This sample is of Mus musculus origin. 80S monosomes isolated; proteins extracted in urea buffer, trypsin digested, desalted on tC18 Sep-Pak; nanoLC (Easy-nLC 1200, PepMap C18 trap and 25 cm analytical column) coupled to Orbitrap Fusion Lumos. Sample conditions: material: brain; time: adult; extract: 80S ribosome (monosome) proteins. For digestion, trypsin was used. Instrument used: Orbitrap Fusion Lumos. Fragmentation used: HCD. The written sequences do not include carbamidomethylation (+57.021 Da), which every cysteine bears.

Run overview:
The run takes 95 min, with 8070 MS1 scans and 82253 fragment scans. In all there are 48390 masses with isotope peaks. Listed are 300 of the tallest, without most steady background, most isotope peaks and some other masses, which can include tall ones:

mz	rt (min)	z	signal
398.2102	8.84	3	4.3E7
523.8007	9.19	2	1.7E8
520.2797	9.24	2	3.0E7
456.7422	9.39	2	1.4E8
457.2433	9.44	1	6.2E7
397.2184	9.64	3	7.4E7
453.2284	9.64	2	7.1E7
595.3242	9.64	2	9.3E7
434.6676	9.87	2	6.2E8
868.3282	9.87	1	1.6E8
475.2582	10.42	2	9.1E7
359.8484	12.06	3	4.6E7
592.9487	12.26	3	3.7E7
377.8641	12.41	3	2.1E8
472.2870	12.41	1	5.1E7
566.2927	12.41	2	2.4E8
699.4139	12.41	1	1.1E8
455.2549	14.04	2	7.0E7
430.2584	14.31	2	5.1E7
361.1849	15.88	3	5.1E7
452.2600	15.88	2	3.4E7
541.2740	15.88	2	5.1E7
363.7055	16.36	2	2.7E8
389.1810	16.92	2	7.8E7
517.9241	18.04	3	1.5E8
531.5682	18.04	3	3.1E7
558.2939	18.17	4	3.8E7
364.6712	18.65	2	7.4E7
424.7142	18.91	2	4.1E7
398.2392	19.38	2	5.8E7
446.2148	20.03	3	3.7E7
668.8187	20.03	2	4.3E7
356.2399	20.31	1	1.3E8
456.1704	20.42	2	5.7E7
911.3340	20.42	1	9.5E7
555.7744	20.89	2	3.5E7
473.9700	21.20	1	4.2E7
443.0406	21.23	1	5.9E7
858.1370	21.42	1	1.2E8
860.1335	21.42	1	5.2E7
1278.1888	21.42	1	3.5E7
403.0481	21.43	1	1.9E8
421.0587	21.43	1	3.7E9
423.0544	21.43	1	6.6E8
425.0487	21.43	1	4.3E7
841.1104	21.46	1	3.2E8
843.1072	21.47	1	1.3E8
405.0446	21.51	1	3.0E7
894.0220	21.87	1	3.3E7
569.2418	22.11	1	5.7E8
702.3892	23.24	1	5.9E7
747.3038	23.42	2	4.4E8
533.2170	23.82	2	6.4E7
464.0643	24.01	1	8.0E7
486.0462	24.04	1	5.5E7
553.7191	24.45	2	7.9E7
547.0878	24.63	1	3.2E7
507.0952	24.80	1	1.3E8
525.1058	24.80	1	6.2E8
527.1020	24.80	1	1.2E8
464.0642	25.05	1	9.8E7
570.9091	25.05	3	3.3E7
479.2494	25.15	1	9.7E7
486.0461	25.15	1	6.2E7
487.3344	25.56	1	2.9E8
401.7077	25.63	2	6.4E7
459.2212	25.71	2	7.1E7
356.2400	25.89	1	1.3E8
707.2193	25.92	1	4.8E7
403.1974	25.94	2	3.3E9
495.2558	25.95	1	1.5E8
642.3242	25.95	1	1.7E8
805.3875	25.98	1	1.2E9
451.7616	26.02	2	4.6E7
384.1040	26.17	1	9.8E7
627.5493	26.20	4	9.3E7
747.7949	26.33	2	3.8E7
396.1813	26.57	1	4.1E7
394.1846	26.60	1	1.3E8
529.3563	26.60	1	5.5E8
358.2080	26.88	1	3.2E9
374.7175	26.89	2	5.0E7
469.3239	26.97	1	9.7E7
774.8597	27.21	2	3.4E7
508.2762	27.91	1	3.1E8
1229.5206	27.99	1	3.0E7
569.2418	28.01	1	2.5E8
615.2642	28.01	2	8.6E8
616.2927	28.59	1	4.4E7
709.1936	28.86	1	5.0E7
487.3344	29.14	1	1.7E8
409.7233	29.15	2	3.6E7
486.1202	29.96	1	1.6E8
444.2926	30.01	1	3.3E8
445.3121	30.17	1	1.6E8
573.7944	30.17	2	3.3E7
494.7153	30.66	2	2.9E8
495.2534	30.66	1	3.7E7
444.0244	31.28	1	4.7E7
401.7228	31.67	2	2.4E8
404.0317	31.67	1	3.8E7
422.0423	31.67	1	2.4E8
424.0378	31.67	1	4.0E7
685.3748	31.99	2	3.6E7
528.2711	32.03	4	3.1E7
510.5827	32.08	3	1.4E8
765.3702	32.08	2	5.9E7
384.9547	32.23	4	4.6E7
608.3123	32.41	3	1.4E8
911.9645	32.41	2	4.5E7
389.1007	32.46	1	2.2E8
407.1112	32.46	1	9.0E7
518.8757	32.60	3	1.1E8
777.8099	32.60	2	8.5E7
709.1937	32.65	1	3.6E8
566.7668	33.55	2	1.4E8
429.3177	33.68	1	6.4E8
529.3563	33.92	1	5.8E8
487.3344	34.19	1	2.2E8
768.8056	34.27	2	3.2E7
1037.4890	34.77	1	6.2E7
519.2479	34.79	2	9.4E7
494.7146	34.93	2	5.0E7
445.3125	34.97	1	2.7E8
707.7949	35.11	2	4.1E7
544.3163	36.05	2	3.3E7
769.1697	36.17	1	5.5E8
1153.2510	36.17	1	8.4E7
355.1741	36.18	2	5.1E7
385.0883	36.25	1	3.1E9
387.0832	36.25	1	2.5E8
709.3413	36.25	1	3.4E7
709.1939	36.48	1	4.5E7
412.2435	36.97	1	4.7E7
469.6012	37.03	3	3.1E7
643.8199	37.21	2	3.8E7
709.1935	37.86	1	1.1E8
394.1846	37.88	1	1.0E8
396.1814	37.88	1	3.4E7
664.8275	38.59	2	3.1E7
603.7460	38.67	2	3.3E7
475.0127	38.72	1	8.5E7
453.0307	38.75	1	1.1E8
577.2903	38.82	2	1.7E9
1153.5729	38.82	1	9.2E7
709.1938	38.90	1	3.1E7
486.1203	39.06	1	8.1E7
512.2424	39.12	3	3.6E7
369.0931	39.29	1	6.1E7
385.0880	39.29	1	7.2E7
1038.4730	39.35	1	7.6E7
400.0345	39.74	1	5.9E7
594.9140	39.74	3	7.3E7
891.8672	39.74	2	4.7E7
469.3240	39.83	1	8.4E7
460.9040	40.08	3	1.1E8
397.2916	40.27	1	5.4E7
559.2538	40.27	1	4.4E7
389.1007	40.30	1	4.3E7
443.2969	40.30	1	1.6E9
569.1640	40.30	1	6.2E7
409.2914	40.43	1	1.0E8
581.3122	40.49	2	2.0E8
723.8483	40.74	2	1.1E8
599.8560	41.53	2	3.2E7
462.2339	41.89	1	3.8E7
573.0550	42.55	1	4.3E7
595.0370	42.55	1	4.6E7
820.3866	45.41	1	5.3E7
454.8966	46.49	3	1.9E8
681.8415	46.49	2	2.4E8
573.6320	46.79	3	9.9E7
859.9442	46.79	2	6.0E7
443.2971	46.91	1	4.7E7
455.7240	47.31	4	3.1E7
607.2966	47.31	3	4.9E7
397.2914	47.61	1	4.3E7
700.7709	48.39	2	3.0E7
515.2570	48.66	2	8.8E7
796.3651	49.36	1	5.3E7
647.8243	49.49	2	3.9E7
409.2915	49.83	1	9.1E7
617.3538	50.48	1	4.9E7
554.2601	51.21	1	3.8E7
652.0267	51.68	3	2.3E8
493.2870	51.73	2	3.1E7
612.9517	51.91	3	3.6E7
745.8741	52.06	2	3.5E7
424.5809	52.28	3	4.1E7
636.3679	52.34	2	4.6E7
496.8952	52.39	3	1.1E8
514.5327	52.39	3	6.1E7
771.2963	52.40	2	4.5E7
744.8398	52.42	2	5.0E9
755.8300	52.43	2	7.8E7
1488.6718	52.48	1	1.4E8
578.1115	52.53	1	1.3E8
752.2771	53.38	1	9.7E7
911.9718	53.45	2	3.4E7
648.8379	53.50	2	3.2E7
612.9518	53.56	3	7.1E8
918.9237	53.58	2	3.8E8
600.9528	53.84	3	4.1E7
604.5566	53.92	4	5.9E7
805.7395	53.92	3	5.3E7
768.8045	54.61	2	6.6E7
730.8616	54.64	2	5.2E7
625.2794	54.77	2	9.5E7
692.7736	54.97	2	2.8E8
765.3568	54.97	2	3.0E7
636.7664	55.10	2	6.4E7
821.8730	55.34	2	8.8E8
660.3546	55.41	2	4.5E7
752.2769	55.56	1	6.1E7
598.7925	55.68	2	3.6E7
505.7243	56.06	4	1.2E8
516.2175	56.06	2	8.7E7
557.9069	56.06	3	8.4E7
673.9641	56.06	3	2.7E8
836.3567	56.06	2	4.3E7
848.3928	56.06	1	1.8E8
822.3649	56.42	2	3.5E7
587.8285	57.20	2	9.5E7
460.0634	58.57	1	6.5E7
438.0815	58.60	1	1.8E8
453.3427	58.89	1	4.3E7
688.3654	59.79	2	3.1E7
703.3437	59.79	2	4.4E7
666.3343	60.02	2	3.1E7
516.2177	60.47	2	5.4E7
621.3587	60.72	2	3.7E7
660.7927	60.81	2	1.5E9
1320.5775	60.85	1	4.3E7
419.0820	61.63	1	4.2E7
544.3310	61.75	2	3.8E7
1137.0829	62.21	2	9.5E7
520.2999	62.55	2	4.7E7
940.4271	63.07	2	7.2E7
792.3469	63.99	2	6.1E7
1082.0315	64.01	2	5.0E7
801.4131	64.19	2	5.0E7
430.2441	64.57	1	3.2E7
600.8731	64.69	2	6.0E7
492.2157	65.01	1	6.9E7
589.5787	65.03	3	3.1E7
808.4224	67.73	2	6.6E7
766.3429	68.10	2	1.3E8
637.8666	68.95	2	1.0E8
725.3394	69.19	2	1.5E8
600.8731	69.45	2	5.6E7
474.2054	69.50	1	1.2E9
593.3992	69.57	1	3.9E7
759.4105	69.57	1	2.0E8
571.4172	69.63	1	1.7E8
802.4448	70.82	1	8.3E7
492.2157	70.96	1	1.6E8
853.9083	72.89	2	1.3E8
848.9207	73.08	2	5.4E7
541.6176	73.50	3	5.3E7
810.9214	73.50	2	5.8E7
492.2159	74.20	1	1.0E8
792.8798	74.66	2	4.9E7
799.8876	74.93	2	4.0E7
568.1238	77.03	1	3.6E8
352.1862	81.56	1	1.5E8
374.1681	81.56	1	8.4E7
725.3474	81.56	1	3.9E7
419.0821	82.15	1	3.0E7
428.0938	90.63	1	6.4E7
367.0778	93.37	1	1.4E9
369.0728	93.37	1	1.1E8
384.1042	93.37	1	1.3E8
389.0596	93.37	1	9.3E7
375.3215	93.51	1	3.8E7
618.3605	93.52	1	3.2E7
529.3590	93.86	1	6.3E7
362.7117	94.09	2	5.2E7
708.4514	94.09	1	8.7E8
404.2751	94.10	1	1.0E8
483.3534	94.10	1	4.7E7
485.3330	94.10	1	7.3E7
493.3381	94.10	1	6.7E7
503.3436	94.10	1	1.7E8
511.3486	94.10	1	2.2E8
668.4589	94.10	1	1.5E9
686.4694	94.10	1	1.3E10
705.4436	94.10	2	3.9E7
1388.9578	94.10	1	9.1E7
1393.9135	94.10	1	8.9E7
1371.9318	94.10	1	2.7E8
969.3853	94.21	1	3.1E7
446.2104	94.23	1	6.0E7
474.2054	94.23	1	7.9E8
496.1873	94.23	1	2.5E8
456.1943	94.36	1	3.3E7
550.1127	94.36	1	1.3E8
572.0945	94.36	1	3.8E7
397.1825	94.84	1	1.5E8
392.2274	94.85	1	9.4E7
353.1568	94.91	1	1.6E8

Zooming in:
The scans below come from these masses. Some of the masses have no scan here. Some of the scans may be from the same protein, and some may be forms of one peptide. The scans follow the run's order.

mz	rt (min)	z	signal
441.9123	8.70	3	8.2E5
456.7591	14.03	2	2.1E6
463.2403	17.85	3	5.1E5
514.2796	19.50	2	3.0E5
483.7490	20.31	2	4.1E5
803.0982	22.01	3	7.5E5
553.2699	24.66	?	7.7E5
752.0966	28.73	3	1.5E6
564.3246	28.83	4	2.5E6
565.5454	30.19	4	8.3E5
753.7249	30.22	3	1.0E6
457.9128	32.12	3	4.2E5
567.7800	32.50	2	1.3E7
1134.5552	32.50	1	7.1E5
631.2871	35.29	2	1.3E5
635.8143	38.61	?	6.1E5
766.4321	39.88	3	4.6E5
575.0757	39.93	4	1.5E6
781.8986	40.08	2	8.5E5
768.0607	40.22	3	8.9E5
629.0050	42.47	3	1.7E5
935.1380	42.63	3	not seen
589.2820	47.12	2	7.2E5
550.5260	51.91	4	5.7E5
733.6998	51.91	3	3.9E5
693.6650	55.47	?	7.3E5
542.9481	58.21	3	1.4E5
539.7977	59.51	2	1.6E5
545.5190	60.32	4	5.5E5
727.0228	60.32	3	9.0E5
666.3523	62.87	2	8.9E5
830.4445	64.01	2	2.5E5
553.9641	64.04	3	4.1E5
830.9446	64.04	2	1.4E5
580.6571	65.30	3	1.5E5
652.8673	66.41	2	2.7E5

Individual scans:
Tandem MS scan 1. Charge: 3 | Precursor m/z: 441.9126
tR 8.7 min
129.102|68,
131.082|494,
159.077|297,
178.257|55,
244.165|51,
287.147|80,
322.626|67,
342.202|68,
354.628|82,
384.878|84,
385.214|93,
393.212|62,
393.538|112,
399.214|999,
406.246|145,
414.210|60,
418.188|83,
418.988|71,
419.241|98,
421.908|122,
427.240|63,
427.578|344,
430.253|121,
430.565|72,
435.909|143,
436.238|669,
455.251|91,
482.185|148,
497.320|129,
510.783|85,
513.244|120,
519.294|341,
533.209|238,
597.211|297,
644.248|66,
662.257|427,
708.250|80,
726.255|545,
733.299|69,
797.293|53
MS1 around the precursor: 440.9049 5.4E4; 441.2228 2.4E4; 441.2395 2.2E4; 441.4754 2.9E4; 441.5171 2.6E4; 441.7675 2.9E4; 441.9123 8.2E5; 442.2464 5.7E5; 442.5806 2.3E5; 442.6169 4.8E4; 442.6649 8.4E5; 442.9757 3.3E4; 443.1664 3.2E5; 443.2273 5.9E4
Labelled peaks: {"y2 +PK": 244.165, "y4 +PR": 497.320, "y7(2+) +TGR": 406.246, "y9(2+) +PE": 519.294, "b2 +(carb)-SR": 287.147, "b4 +PE": 513.244, "b7(2+) +TGR": 414.210, "y1-H2O": 129.102, "y9-NH3(2+)": 510.783, "p-H2O(3+)": 435.909, "p-NH3(3+)": 436.238}
Plausible peptides:
1. (carb)-SRPETGRPRPK, probability 0.30
Source protein: Small ribosomal subunit protein eS10 (Rps10, P63325), if the peptide is right

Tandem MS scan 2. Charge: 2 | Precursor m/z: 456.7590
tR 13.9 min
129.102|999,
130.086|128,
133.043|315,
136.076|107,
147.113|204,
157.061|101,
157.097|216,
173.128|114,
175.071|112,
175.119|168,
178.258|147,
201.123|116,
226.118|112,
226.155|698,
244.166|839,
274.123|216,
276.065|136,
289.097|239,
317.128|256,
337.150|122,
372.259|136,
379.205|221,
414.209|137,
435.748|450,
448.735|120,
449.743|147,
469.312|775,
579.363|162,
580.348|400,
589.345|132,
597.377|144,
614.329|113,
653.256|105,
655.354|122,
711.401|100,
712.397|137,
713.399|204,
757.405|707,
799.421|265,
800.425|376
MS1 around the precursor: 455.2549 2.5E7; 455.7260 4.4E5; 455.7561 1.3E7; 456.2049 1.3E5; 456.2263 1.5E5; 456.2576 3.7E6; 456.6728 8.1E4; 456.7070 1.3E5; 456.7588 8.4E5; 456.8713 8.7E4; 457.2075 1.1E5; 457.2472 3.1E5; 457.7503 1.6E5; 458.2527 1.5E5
Labelled peaks: {"y1 +K": 147.113, "y2 +P": 244.166, "y3 +K": 372.259, "y4 +P": 469.312, "y5 +Q": 597.377, "y6 +D": 712.397, "y7 +S": 799.421, "b2 +LS": 201.123, "y1-H2O": 129.102, "y1-NH3": 130.086, "y2-H2O": 226.155, "y5-NH3": 580.348, "a2": 173.128}
Plausible peptides:
1. LSDQPKPK, probability 0.99
Source protein: FERM, ARHGEF and pleckstrin domain-containing protein 2 (Farp2, Q91VS8)

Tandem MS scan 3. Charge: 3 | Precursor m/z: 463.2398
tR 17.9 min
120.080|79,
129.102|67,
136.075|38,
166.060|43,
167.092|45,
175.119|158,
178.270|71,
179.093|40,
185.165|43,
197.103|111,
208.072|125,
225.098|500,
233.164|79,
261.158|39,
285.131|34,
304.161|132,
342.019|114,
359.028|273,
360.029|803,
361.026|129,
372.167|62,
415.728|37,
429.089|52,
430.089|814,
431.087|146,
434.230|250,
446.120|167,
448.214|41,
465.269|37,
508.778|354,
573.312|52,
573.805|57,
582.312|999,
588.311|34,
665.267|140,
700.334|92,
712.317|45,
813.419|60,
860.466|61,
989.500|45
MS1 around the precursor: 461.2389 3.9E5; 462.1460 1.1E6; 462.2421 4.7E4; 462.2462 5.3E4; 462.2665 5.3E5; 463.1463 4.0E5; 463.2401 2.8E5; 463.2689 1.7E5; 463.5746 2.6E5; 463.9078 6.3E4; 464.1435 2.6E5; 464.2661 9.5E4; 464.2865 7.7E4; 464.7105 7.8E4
Labelled peaks: {"y1 +R": 175.119, "y2 +E": 304.161, "y7(2+)": 415.728, "y9(2+) +SV": 508.778, "y10(2+) +F": 582.312, "y11(3+) +H": 434.230, "b2 +SH": 225.098, "b3 +F": 372.167, "y6-NH3": 700.334, "y7-NH3": 813.419, "y10-H2O(2+)": 573.312, "y10-NH3(2+)": 573.805, "a2": 197.103, "imm. F": 120.080}
Plausible peptides:
1. SHFSVIGAREER, probability 0.99
Source protein: Cyclin-G-associated kinase (Gak, Q99KY4)

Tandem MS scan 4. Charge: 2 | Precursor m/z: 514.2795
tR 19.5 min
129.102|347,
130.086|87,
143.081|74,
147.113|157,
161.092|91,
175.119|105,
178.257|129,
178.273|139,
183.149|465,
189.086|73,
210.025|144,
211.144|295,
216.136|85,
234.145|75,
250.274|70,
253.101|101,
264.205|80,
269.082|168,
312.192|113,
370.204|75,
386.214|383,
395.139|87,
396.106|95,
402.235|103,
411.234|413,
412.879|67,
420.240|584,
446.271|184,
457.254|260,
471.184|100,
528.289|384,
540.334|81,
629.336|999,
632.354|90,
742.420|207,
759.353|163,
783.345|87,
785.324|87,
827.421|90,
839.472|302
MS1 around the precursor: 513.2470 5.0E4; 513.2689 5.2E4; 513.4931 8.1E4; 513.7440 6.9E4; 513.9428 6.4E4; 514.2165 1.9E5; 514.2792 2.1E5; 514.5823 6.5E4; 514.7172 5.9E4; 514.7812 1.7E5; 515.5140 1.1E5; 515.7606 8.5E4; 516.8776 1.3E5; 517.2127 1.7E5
Labelled peaks: {"y1 +R": 175.119, "y4 +PGG": 386.214, "y5 +A": 457.254, "y6 +A": 528.289, "y7 +T": 629.336, "y8 +L": 742.420, "y9 +P": 839.472, "y9(2+)": 420.240, "b2 +ST": 189.086, "y9-H2O(2+)": 411.234, "a2": 161.092, "int. AA": 143.081, "int. PL-CO": 183.149, "int. PL": 211.144, "int. TPL": 312.192}
Plausible peptides:
1. STPLTAAPGGR, probability 0.99
Source protein: Vesicle transport through interaction with t-SNAREs homolog 1B (Vti1b, O88384)

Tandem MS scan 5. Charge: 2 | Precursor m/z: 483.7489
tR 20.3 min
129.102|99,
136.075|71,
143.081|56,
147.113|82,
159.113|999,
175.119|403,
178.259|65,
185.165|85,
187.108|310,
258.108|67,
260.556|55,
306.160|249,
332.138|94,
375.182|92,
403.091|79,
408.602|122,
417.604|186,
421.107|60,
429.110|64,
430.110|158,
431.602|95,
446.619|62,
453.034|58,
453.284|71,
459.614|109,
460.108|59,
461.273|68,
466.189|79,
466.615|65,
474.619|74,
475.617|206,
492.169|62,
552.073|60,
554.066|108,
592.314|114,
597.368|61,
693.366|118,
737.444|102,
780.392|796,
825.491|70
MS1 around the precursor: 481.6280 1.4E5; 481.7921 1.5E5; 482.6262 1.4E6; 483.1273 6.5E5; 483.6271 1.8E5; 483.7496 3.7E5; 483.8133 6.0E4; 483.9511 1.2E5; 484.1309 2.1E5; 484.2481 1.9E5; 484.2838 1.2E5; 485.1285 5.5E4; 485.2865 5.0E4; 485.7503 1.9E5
Labelled peaks: {"y1 +K": 147.113, "y4 +NLS": 461.273, "y5 +M": 592.314, "y6 +T": 693.366, "y7 +S": 780.392, "b2 +SV": 187.108, "b4 +ST": 375.182, "y1-H2O": 129.102, "a2": 159.113}
Plausible peptides:
1. SVSTMNLSK, probability 0.99
Source protein: Ensconsin (Map7, O88735)

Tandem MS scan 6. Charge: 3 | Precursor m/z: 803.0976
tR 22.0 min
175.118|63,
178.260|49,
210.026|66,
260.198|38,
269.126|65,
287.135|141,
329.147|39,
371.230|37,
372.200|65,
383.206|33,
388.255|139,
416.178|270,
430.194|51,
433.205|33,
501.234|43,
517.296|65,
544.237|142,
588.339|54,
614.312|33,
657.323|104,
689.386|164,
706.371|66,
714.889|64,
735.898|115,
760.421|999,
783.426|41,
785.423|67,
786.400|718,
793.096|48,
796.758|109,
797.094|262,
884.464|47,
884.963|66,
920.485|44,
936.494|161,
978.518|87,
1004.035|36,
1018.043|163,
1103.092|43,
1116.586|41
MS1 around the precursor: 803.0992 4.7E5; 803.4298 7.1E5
Labelled peaks: none made
Plausible peptides: none found

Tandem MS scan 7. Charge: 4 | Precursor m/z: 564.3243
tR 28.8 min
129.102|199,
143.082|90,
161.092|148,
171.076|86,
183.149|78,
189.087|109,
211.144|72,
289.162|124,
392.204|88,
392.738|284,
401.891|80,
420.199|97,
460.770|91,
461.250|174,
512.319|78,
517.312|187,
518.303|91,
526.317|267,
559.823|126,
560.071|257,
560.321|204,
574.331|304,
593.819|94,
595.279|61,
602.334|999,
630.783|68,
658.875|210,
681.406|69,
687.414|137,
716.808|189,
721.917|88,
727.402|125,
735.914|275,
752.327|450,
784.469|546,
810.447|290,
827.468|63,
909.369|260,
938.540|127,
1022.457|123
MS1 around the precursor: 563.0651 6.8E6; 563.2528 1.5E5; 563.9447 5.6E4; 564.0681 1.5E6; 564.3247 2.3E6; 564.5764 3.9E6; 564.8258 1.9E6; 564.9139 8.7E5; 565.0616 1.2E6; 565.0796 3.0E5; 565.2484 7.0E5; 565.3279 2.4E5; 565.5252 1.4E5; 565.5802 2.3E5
Labelled peaks: {"y4": 461.250, "y5 +L": 574.331, "y6 +L": 687.414, "y7 +P": 784.469, "y7(2+)": 392.738, "y11(2+)": 602.334, "y11(3+)": 401.891, "y12(2+) +L": 658.875, "b6": 681.406, "b7 +E": 810.447, "b8 +K": 938.540, "b9(2+) +L": 526.317, "b13(2+)": 735.914, "y11-NH3(2+)": 593.819, "b8-H2O(2+)": 460.770, "b9-H2O(2+)": 517.312, "b13-NH3(2+)": 727.402, "p-H2O(4+)": 559.823, "p-NH3(4+)": 560.071, "int. LP-CO": 183.149, "int. LP": 211.144, "int. PANH": 420.199, "p-NH3(4+) M+1": 560.321}
Plausible peptides:
1. QVRPVTEKLPANHPLLTGQR, probability 0.90
Source protein: V-type proton ATPase catalytic subunit A (Atp6v1a, P50516)

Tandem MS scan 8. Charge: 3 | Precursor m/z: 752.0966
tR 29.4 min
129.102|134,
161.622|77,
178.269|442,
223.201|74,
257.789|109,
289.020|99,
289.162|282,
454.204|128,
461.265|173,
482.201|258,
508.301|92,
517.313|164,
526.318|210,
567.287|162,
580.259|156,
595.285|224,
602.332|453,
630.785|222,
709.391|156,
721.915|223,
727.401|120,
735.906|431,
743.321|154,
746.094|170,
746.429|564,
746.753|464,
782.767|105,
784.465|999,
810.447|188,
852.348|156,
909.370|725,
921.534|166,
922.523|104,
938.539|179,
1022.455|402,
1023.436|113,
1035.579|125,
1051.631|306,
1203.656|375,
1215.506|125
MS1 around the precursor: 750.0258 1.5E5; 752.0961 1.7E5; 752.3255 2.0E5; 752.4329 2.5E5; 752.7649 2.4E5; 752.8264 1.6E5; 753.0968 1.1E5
The same neutral mass as scan 7, at another charge. Shared peaks include scan 7's b7, b8, b9(2+), b13(2+), y7 and y11(2+).
Labelled peaks: {"y7": 784.465, "y8 +H": 921.534, "y8(2+)": 461.265, "y9 +N": 1035.579, "y11 +PA": 1203.656, "y11(2+)": 602.332, "b7": 810.447, "b8 +K": 938.539, "b9 +L": 1051.631, "b9(2+)": 526.318, "b13(2+)": 735.906, "b9-H2O(2+)": 517.313, "b13-NH3(2+)": 727.401, "p-H2O(3+)": 746.094, "p-NH3(3+)": 746.429}
Plausible peptides:
1. QVRPVTEKLPANHPLLTGQR, probability 0.90
Source protein: V-type proton ATPase catalytic subunit A (Atp6v1a, P50516)

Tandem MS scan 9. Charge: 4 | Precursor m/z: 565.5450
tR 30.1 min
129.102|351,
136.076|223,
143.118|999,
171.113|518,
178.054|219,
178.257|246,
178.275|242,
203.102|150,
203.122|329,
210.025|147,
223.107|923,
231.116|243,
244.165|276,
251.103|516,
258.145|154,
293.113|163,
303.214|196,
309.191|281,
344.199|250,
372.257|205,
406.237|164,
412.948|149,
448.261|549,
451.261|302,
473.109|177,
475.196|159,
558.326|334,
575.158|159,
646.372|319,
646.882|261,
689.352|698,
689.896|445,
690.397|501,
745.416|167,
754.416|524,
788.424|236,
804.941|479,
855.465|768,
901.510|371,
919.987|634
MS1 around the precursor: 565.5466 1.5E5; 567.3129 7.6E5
Labelled peaks: {"y2 +PK": 244.165, "y3 +K": 372.257, "y5 +AD": 558.326, "y12(2+)": 646.372, "y13(2+) +S": 689.896, "y14(2+) +E": 754.416, "y15(2+) +T": 804.941, "y16(2+) +T": 855.465, "y17(2+) +E": 919.987, "b2 +GL": 171.113, "b3 +S": 258.145, "y1-H2O": 129.102, "y14-H2O(2+)": 745.416, "a2": 143.118, "int. TT": 203.102, "int. SY-CO": 223.107, "int. SY": 251.103, "int. YE": 293.113, "imm. Y": 136.076, "y13(2+) M+1": 690.397}
Plausible peptides:
1. GLSYETTESPRPVGQVADKPK, probability 0.99
Source protein: Reticulon-1 (Rtn1, Q8K0T0)

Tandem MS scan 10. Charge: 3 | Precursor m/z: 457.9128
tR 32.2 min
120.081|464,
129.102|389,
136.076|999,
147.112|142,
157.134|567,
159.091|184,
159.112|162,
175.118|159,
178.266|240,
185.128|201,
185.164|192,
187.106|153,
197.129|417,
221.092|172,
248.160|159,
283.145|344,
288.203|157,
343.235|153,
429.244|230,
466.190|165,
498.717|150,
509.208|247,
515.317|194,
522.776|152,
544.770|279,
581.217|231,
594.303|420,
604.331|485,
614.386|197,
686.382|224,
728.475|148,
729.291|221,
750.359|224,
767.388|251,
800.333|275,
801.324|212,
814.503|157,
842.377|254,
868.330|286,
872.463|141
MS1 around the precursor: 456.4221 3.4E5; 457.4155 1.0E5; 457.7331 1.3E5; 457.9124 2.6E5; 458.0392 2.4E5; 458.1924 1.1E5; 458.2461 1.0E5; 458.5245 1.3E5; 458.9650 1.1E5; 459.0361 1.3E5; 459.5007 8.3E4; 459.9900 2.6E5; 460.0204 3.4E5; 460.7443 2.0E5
Labelled peaks: {"y1 +K": 147.112, "y4 +PQG": 429.244, "y6 +KE": 686.382, "y7 +W": 872.463, "y9(2+) +SE": 544.770, "y10(2+) +V": 594.303, "b2 +AL": 185.128, "y1-H2O": 129.102, "y2-NH3": 187.106, "a2": 157.134, "imm. W": 159.091}
Plausible peptides:
1. ALVSEWKEPQGK, probability 0.99
Source protein: DNA damage-binding protein 1 (Ddb1, Q3U1J4)
Another precursor seems to contribute: VSLVTAPVK [z=2] - y3 343.235, y5 515.317, y6 614.386, y8 814.503

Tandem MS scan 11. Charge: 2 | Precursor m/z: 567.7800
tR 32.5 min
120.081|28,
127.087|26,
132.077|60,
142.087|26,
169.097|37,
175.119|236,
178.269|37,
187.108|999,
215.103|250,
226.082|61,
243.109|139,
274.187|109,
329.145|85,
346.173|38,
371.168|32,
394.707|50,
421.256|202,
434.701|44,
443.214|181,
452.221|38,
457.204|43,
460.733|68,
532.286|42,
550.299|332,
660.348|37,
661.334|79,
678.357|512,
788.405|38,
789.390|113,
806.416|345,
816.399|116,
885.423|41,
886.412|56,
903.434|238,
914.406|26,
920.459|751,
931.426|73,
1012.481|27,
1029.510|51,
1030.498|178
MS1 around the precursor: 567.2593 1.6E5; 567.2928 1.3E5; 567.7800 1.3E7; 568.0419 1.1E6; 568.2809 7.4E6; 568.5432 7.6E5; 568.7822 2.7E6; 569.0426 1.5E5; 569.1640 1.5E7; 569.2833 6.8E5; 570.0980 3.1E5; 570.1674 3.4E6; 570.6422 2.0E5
Labelled peaks: {"y1 +R": 175.119, "y2 +V": 274.187, "y3 +F": 421.256, "y4 +E": 550.299, "y5 +Q": 678.357, "y6 +Q": 806.416, "y7 +N": 920.459, "y7(2+)": 460.733, "b2 +DV": 215.103, "b3 +N": 329.145, "b4 +Q": 457.204, "y4-H2O": 532.286, "y5-H2O": 660.348, "y5-NH3": 661.334, "y6-H2O": 788.405, "y6-NH3": 789.390, "y6-H2O(2+)": 394.707, "y7-NH3": 903.434, "y7-NH3(2+)": 452.221, "a2": 187.108, "int. NQ": 243.109, "int. NQQ": 371.168, "imm. F": 120.081}
Plausible peptides:
1. DVNQQEFVR, probability 0.99
Source protein: Small ribosomal subunit protein eS19 (Rps19, Q9CZX8)

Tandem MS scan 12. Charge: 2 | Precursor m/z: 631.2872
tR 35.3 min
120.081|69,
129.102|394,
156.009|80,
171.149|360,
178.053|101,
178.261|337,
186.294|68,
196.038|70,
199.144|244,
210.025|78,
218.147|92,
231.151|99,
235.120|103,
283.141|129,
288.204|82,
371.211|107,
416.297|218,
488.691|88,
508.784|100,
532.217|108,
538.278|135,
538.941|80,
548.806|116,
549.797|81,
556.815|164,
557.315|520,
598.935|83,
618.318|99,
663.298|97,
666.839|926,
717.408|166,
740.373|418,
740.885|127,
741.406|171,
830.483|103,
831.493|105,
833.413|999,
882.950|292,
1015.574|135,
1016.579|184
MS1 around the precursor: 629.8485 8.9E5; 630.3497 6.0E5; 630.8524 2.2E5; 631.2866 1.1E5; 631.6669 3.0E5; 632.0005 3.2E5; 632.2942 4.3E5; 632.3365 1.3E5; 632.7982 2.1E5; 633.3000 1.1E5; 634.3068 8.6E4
Labelled peaks: none made
Plausible peptides: no peptide assigned

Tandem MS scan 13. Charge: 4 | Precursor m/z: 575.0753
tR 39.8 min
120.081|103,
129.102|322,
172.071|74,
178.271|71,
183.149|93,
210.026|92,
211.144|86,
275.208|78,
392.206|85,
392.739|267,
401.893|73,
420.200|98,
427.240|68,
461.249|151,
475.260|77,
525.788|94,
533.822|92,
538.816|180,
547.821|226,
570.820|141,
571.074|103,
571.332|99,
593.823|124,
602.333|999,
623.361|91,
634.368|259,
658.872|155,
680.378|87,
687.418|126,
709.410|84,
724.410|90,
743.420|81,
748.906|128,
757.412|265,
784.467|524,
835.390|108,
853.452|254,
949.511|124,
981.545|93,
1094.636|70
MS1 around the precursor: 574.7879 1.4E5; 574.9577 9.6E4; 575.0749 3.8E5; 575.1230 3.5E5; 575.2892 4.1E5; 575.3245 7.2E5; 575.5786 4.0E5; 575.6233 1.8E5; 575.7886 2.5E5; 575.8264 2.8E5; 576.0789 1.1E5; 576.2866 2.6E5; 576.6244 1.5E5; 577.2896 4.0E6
Compared with scan 7, the neutral mass is about 43.00 Da heavier. Shared peaks include that scan's y4, y6, y7, y7(2+), y11(2+), y11(3+) and y12(2+). Shifted by that mass, divided by the ion's charge: that scan's b6 to 724.410, b7 to 853.452, b8 to 981.545, b9(2+) to 547.821, b13(2+) to 757.412.
Labelled peaks: {"y4": 461.249, "y6 +LL": 687.418, "y7 +P": 784.467, "y7(2+)": 392.739, "y11(2+)": 602.333, "y11(3+)": 401.893, "y12(2+) +L": 658.872, "y19(3+)": 709.410, "b1 +(carb)-Q": 172.071, "b3 +VR": 427.240, "b5 +PV": 623.361, "b6 +T": 724.410, "b7 +E": 853.452, "b8 +K": 981.545, "b9 +L": 1094.636, "b9(2+)": 547.821, "b13(2+)": 757.412, "y11-NH3(2+)": 593.823, "b9-H2O(2+)": 538.816, "b12-NH3(2+)": 680.378, "b13-NH3(2+)": 748.906, "p-NH3(4+)": 570.820, "int. LP-CO": 183.149, "int. LP": 211.144, "int. PANH": 420.200, "p-NH3(4+) M+1": 571.074}
Plausible peptides:
1. (carb)-QVRPVTEKLPANHPLLTGQR, probability 0.90
Source protein: V-type proton ATPase catalytic subunit A (Atp6v1a, P50516)

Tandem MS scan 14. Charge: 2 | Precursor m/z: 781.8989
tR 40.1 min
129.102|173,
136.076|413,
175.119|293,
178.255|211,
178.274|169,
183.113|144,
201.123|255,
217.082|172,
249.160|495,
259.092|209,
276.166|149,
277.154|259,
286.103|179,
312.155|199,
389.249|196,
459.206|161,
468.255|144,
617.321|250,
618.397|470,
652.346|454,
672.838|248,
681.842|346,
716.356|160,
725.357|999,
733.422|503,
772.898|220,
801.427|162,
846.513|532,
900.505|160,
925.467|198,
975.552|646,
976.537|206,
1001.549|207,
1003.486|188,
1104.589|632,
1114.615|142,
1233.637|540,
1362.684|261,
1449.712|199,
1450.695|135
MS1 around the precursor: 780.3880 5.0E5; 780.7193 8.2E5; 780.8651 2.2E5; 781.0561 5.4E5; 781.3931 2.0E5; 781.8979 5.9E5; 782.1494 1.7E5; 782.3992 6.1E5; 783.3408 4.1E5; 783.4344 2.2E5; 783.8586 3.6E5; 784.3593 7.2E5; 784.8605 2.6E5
Labelled peaks: {"y1 +R": 175.119, "y2 +T": 276.166, "y3 +L": 389.249, "y5 +TK": 618.397, "y6 +D": 733.422, "y7 +L": 846.513, "y8 +E": 975.552, "y9 +E": 1104.589, "y10 +E": 1233.637, "y10(2+)": 617.321, "y11 +E": 1362.684, "y11(2+)": 681.842, "y12 +S": 1449.712, "y12(2+)": 725.357, "b2 +IS": 201.123, "b4 +EE": 459.206, "y11-H2O(2+)": 672.838, "y12-H2O(2+)": 716.356, "b2-H2O": 183.113, "b3-H2O": 312.155, "p-H2O(2+)": 772.898, "int. SE": 217.082, "int. EE": 259.092}
Plausible peptides:
1. ISEEEELDTKLTR, probability 0.99
Source protein: Astrocytic phosphoprotein PEA-15 (Pea15, Q62048)

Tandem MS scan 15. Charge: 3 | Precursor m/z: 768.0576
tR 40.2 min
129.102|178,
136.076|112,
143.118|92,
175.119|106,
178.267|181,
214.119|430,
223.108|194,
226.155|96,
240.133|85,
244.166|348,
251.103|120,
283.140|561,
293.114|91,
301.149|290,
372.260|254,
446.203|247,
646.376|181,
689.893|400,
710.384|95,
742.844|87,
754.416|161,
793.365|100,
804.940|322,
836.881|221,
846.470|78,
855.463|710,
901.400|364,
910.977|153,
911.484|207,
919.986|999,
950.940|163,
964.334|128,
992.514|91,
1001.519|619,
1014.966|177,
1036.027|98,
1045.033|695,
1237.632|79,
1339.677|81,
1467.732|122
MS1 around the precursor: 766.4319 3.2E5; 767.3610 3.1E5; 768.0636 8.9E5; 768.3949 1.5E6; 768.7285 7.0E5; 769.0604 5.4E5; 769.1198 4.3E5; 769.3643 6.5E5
Compared with scan 9, this peptide measures about 43.00 Da heavier. Recurring here: that scan's y2, y3, y12(2+), y13(2+), y14(2+), y15(2+), y16(2+) and y17(2+). Moved by the same mass: that scan's b2 to 214.119, b3 to 301.149.
Labelled peaks: {"y2 +PK": 244.166, "y3 +K": 372.260, "y12(2+)": 646.376, "y13(2+) +S": 689.893, "y14(2+) +E": 754.416, "y15(2+) +T": 804.940, "y16(2+) +T": 855.463, "y17(2+) +E": 919.986, "y18(2+) +Y": 1001.519, "y19(2+) +S": 1045.033, "b2 +(carb)-GL": 214.119, "b3 +S": 301.149, "y1-H2O": 129.102, "y2-H2O": 226.155, "y17-H2O(2+)": 910.977, "y18-H2O(2+)": 992.514, "y19-H2O(2+)": 1036.027, "b3-H2O": 283.140, "b4-H2O": 446.203, "int. SY-CO": 223.108, "int. SY": 251.103, "int. YE": 293.114, "imm. Y": 136.076, "y17-H2O(2+) M+1": 911.484}
Plausible peptides:
1. (carb)-GLSYETTESPRPVGQVADKPK, probability 0.80
Source protein: Reticulon-1 (Rtn1, Q8K0T0), if the peptide is right

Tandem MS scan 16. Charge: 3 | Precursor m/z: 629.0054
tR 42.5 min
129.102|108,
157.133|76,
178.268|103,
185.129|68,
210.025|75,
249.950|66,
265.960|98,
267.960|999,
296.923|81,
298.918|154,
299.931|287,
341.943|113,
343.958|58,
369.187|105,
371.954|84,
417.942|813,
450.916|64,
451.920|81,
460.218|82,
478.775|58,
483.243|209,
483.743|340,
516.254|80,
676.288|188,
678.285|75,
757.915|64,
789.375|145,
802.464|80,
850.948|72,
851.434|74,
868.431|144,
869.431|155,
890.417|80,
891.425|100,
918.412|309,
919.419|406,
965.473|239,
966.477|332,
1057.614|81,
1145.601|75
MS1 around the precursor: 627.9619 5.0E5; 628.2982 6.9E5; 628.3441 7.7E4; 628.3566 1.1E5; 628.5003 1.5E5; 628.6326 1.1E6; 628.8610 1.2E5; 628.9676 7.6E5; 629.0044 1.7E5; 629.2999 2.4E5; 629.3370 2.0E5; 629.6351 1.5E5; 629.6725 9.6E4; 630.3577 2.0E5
Labelled peaks: {"y11": 1145.601, "y15(2+)": 757.915, "y17(2+) +GE": 850.948, "b2 +LA": 185.129, "y1-H2O": 129.102, "y9-NH3(2+)": 478.775, "b11-H2O": 965.473, "a2": 157.133}
Plausible peptides:
1. LAGEGQAIDGAELSKGQLK, probability 0.60
Source protein: WD repeat-containing protein 37 (Wdr37, Q8CBE3), if the peptide is right

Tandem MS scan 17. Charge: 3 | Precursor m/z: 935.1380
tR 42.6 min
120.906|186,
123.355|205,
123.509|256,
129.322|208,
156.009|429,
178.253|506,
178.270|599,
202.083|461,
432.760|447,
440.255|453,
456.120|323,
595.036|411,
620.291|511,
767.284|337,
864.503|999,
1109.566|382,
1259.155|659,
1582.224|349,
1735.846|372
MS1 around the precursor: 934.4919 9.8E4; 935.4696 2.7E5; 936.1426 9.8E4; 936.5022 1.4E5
Labelled peaks: {"y4": 440.255, "y8": 864.503, "y8(2+)": 432.760, "b2 +SN": 202.083, "b11(2+)": 620.291}
Plausible peptides:
1. SNSPWQANRPTAPGTSWTPQAKPAPR, probability 0.60
Source protein: Cyclin-G-associated kinase (Gak, Q99KY4), if the peptide is right

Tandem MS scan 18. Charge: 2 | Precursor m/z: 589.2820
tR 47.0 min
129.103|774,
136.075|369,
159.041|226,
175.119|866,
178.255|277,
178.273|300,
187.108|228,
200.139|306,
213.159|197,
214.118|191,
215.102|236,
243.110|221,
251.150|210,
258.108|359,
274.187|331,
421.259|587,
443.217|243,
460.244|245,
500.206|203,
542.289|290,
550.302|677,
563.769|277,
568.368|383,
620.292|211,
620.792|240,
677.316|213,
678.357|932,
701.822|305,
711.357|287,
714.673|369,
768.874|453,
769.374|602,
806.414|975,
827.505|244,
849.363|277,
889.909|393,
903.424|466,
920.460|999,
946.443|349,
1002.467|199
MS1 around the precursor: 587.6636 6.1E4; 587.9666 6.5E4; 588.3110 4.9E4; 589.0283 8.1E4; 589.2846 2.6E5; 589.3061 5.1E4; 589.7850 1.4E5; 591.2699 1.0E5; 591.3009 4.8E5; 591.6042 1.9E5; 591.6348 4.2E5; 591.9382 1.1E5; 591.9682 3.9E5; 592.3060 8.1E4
Compared with scan 11, the neutral mass is about 43.00 Da heavier. Recurring here: that scan's y1, y2, y3, y4, y5, y6 and y7. Shifted by that mass: that scan's b2 to 258.108, b4 to 500.206.
Labelled peaks: {"y1 +R": 175.119, "y2 +V": 274.187, "y3 +F": 421.259, "y4 +E": 550.302, "y5 +Q": 678.357, "y6 +Q": 806.414, "y7 +N": 920.460, "b1 +(carb)-D": 159.041, "b2 +V": 258.108, "b4 +NQ": 500.206, "y7-NH3": 903.424, "int. VN": 214.118, "int. NQ": 243.110}
Plausible peptides:
1. (carb)-DVNQQEFVR, probability 0.90
Source protein: Small ribosomal subunit protein eS19 (Rps19, Q9CZX8)

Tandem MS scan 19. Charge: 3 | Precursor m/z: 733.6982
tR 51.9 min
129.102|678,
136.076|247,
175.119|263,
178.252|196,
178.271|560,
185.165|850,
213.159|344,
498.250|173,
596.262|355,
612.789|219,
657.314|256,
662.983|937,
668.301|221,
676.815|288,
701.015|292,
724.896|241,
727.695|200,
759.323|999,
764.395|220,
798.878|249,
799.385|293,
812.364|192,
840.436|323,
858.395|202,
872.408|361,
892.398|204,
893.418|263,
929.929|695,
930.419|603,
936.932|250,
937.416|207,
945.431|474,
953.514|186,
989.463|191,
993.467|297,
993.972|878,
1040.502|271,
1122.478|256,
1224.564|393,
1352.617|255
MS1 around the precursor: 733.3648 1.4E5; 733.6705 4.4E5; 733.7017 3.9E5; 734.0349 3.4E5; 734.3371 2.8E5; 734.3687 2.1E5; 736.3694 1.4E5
Labelled peaks: {"y10(2+)": 498.250, "y13 +GGD": 1224.564, "y13(2+)": 612.789, "y14 +Q": 1352.617, "y14(2+)": 676.815, "y16(2+) +MI": 798.878, "y17(2+) +F": 872.408, "y18(2+) +D": 929.929, "y19(2+) +K": 993.972, "y19(3+)": 662.983, "b2 +VI": 213.159, "y1-H2O": 129.102, "y14-NH3(2+)": 668.301, "a2": 185.165, "p-H2O(3+)": 727.695, "y16(2+) M+1": 799.385}
Plausible peptides:
1. VIKDFMIQGGDFTRGDGTGGK, probability 0.90
Source protein: Peptidyl-prolyl cis-trans isomerase B (Ppib, P24369)

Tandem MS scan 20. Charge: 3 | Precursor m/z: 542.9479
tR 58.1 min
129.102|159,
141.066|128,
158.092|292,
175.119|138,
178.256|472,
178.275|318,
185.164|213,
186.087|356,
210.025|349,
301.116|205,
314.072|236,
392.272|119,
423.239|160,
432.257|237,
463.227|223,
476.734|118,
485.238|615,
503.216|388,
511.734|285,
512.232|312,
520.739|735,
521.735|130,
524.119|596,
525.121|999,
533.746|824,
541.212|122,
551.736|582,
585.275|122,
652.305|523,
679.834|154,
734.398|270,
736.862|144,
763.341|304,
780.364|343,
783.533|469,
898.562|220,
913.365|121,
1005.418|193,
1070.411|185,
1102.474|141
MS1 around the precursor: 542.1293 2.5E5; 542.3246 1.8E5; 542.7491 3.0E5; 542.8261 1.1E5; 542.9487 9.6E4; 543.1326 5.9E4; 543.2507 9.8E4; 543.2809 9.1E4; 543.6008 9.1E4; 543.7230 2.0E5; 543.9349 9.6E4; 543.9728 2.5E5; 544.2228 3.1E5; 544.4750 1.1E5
Labelled peaks: {"y1 +R": 175.119, "y3 +FT": 423.239, "y6 +GGD": 652.305, "y7 +Q": 780.364, "b6": 734.398, "y1-NH3": 158.092, "y7-NH3": 763.341, "a2": 185.164}
Plausible peptides:
1. VIKDFMIQGGDFTR, probability 0.90
Source protein: Peptidyl-prolyl cis-trans isomerase B (Ppib, P24369)

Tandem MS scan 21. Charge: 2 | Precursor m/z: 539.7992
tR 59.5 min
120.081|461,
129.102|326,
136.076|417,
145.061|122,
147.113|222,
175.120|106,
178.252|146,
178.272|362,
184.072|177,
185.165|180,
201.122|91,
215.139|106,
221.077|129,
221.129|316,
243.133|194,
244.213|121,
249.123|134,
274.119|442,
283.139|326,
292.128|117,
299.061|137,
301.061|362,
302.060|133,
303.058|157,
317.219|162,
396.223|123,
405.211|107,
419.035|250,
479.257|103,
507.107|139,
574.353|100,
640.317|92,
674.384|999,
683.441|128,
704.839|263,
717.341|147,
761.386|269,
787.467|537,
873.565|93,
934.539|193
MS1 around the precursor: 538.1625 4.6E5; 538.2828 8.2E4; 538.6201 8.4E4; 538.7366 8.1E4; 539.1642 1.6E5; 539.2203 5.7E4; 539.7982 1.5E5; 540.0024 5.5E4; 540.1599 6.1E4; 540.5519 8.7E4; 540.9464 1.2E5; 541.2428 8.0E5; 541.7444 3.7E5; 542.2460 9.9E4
Labelled peaks: {"y1 +K": 147.113, "y3 +GI": 317.219, "y6 +TQQ": 674.384, "y7 +I": 787.467, "y8 +F": 934.539, "b1 +(carb)-T": 145.061, "b2 +F": 292.128, "b3 +I": 405.211, "y1-H2O": 129.102, "b2-H2O": 274.119, "imm. F": 120.081}
Plausible peptides:
1. (carb)-TFITQQGIK, probability 0.90
Source protein: AP-2 complex subunit mu (Ap2m1, P84091)

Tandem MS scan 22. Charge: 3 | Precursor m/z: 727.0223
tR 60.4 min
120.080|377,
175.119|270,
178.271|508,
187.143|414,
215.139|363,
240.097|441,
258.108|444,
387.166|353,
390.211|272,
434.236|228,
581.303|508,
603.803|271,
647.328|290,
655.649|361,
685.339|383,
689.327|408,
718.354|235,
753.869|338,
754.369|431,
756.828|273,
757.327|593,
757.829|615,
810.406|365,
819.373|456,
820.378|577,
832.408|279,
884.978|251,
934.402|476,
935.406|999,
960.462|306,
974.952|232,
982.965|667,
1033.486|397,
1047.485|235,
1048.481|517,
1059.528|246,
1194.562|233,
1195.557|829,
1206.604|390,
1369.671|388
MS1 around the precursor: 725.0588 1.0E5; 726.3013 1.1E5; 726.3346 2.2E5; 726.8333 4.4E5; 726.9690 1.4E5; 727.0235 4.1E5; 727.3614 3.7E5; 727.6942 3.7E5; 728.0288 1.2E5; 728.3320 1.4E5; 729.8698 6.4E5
Labelled peaks: {"y1 +R": 175.119, "y4 +TSA": 434.236, "y5 +F": 581.303, "y6 +H": 718.354, "y7 +N": 832.408, "y8 +Q": 960.462, "y9 +V": 1059.528, "y10 +F": 1206.604, "y10(2+)": 603.803, "y11 +Y": 1369.671, "y11(2+)": 685.339, "y12(2+) +H": 753.869, "y16(2+)": 982.965, "y16(3+)": 655.649, "y17(2+) +T": 1033.486, "y17(3+)": 689.327, "b2 +IT": 215.139, "b7": 810.406, "a2": 187.143, "imm. F": 120.080, "y12(2+) M+1": 754.369}
Plausible peptides:
1. ITSEELHYFVQNHFTSAR, probability 0.99
Source protein: Cytochrome b-c1 complex subunit 2, mitochondrial (Uqcrc2, Q9DB77)
Another precursor seems to contribute: EQFLDGDAWTNR [z=2] - b2 258.108, y3 390.211, y5 647.328, y7 819.373, y8 934.402, y9 1047.485

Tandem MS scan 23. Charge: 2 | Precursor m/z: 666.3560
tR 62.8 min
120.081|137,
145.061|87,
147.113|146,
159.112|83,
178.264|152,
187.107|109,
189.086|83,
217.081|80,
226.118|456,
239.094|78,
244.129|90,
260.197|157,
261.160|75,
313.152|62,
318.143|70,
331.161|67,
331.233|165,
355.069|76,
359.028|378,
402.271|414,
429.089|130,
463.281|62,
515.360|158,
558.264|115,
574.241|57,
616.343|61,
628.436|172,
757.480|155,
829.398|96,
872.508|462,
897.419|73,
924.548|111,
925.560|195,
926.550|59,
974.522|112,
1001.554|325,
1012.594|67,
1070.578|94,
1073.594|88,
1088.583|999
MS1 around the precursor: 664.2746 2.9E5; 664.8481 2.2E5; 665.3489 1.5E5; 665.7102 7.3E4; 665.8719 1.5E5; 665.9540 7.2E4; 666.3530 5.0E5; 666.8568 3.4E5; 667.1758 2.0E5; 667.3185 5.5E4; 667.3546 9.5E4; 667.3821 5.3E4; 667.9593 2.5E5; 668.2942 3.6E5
Labelled peaks: {"y1 +K": 147.113, "y2 +I": 260.197, "y3 +A": 331.233, "y4 +A": 402.271, "y5 +I": 515.360, "y6 +L": 628.436, "y7 +E": 757.480, "y8 +D": 872.508, "y9 +E": 1001.554, "y10 +S": 1088.583, "b2 +GS": 145.061, "b3 +V": 244.129, "b4 +S": 331.161, "y10-H2O": 1070.578, "b3-H2O": 226.118, "b4-H2O": 313.152, "int. SV-CO": 159.112, "int. SV": 187.107, "int. SE-CO": 189.086, "int. SE": 217.081}
Plausible peptides:
1. GSVSEDELIAAIK, probability 0.99
Source protein: Reticulon-1 (Rtn1, Q8K0T0)

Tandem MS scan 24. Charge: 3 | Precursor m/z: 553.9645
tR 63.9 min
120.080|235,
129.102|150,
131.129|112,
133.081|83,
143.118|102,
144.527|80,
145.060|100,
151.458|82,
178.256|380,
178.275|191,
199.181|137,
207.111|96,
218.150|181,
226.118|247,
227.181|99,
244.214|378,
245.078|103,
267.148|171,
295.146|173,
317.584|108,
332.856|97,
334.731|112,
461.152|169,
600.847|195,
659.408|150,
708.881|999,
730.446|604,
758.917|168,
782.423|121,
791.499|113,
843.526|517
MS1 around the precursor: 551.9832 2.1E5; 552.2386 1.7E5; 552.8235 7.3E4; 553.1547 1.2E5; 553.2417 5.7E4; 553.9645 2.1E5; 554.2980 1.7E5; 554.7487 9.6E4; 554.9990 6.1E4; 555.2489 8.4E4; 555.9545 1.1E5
Against scan 23, the neutral mass is about 328.17 Da heavier. Recurring here: scan 23's b2. Moved by the same mass: scan 23's y3 to 659.408 (y6 here), y4 to 730.446 (y7 here), y5 to 843.526 (y8 here).
Labelled peaks: {"y2 +AK": 218.150, "y6": 659.408, "y7 +A": 730.446, "y8 +I": 843.526, "y11(2+) +DEL": 600.847, "y13(2+) +SE": 708.881, "b2 +GS": 145.060, "y1-H2O": 129.102, "b3-H2O": 226.118, "int. ED": 245.078, "int. SEDE": 461.152}
Plausible peptides:
1. GSVSEDELIAAIKEAK, probability 0.90
Source protein: Reticulon-1 (Rtn1, Q8K0T0)

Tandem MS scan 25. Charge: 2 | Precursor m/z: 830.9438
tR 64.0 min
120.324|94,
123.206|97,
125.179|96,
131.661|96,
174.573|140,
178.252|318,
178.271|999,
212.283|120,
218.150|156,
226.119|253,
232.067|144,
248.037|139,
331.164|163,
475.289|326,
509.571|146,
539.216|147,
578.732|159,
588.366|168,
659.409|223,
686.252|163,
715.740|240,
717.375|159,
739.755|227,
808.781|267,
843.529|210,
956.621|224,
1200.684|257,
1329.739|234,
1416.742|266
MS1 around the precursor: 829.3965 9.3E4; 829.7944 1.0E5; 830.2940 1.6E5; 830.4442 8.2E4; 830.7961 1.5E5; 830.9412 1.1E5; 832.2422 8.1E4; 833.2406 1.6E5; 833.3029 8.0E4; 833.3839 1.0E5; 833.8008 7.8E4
Labelled peaks: {"y2 +AK": 218.150, "y4 +KE": 475.289, "y5 +I": 588.366, "y6 +A": 659.409, "y8 +IA": 843.529, "y9 +L": 956.621, "y11 +DE": 1200.684, "y12 +E": 1329.739, "y13 +S": 1416.742, "b4": 331.164, "b3-H2O": 226.119, "b7-H2O": 686.252}
Plausible peptides:
1. GSVSEDELIAAIKEAK isolated at M+1, probability 0.99
Source protein: Reticulon-1 (Rtn1, Q8K0T0)

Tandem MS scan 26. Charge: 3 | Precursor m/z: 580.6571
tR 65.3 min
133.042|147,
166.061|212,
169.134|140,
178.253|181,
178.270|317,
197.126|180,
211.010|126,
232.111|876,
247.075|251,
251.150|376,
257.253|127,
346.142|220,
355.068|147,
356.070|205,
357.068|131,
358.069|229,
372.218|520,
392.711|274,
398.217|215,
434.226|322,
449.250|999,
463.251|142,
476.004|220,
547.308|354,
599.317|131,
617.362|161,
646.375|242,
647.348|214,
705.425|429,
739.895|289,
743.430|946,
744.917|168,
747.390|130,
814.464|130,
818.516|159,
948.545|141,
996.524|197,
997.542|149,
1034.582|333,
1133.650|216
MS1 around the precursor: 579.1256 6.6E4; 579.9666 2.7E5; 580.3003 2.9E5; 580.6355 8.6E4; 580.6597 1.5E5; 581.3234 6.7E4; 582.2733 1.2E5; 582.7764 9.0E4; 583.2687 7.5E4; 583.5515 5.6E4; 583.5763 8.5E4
Labelled peaks: none made
Plausible peptides: unidentified

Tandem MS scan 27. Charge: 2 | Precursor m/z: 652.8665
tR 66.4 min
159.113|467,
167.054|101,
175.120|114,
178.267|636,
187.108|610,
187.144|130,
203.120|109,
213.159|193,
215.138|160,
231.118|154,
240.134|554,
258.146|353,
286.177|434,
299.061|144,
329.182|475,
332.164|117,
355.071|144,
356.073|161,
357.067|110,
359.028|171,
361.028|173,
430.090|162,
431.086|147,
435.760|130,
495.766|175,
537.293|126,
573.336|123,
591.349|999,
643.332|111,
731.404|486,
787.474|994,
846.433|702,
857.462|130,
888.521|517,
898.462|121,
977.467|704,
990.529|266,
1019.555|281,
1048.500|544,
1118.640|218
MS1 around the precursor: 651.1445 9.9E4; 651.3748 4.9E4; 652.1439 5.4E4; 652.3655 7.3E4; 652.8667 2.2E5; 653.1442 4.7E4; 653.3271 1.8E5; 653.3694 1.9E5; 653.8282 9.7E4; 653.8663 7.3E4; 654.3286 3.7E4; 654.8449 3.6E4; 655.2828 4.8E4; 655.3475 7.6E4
Labelled peaks: {"y5": 591.349, "y7 +PV": 787.474, "y8 +T": 888.521, "y9 +M": 1019.555, "y10 +V": 1118.640, "b2 +SV": 187.108, "b3 +V": 286.177, "y5-H2O": 573.336, "y8-H2O(2+)": 435.760, "a2": 159.113, "int. VMT": 332.164}
Plausible peptides:
1. SVVMTPVPLFSK, probability 0.90
Source protein: Cyclin-G-associated kinase (Gak, Q99KY4)

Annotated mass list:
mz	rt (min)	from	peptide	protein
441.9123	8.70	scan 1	(carb)-SRPETGRPRPK (only a guess)	Rps10, if the peptide is right
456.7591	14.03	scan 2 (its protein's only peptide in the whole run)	LSDQPKPK	Farp2 (rests on one peptide)
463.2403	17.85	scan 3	SHFSVIGAREER	Gak
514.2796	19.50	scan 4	STPLTAAPGGR	Vti1b
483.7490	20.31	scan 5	SVSTMNLSK	Map7
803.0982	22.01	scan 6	no label	-
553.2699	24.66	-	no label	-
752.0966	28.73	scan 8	QVRPVTEKLPANHPLLTGQR	Atp6v1a
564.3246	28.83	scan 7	QVRPVTEKLPANHPLLTGQR	Atp6v1a
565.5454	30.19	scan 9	GLSYETTESPRPVGQVADKPK	Rtn1
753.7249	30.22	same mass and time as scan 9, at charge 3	GLSYETTESPRPVGQVADKPK	Rtn1
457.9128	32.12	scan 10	ALVSEWKEPQGK	Ddb1
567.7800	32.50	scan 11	DVNQQEFVR	Rps19
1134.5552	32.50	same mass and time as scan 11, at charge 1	DVNQQEFVR	Rps19
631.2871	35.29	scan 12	no label	-
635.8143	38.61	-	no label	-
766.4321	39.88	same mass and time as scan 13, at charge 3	(carb)-QVRPVTEKLPANHPLLTGQR	Atp6v1a
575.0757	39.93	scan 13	(carb)-QVRPVTEKLPANHPLLTGQR	Atp6v1a
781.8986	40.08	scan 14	ISEEEELDTKLTR	Pea15
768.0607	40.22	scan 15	(carb)-GLSYETTESPRPVGQVADKPK (uncertain)	Rtn1, if the peptide is right
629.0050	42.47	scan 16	LAGEGQAIDGAELSKGQLK (uncertain)	Wdr37, if the peptide is right
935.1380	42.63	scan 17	SNSPWQANRPTAPGTSWTPQAKPAPR (uncertain)	Gak, if the peptide is right
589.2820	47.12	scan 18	(carb)-DVNQQEFVR	Rps19
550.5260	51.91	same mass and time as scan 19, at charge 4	VIKDFMIQGGDFTRGDGTGGK	Ppib
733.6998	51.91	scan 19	VIKDFMIQGGDFTRGDGTGGK	Ppib
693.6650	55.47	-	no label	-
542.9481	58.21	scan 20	VIKDFMIQGGDFTR	Ppib
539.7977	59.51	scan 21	(carb)-TFITQQGIK	Ap2m1
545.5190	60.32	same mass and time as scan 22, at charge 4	ITSEELHYFVQNHFTSAR	Uqcrc2
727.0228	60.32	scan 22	ITSEELHYFVQNHFTSAR	Uqcrc2
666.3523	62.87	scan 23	GSVSEDELIAAIK	Rtn1
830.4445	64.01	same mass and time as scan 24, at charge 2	GSVSEDELIAAIKEAK	Rtn1
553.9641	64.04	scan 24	GSVSEDELIAAIKEAK	Rtn1
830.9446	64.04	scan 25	GSVSEDELIAAIKEAK isolated at M+1	Rtn1
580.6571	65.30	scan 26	no label	-
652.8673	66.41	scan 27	SVVMTPVPLFSK	Gak

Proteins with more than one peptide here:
- Scans 3 and 27: 2 peptides of Cyclin-G-associated kinase (Gak, Q99KY4). These scans cover residues 577-588 and 1146-1157 of its 1305 residues. Scan 17 may belong here too.
- Scans 9, 23, 24 and 25: 3 peptides of Reticulon-1 (Rtn1, Q8K0T0). These scans cover residues 349-385 of its 780 residues. Scan 15 may belong here too.
- Scans 19 and 20: 2 peptides of Peptidyl-prolyl cis-trans isomerase B (Ppib, P24369). These scans cover residues 96-116 of its 216 residues.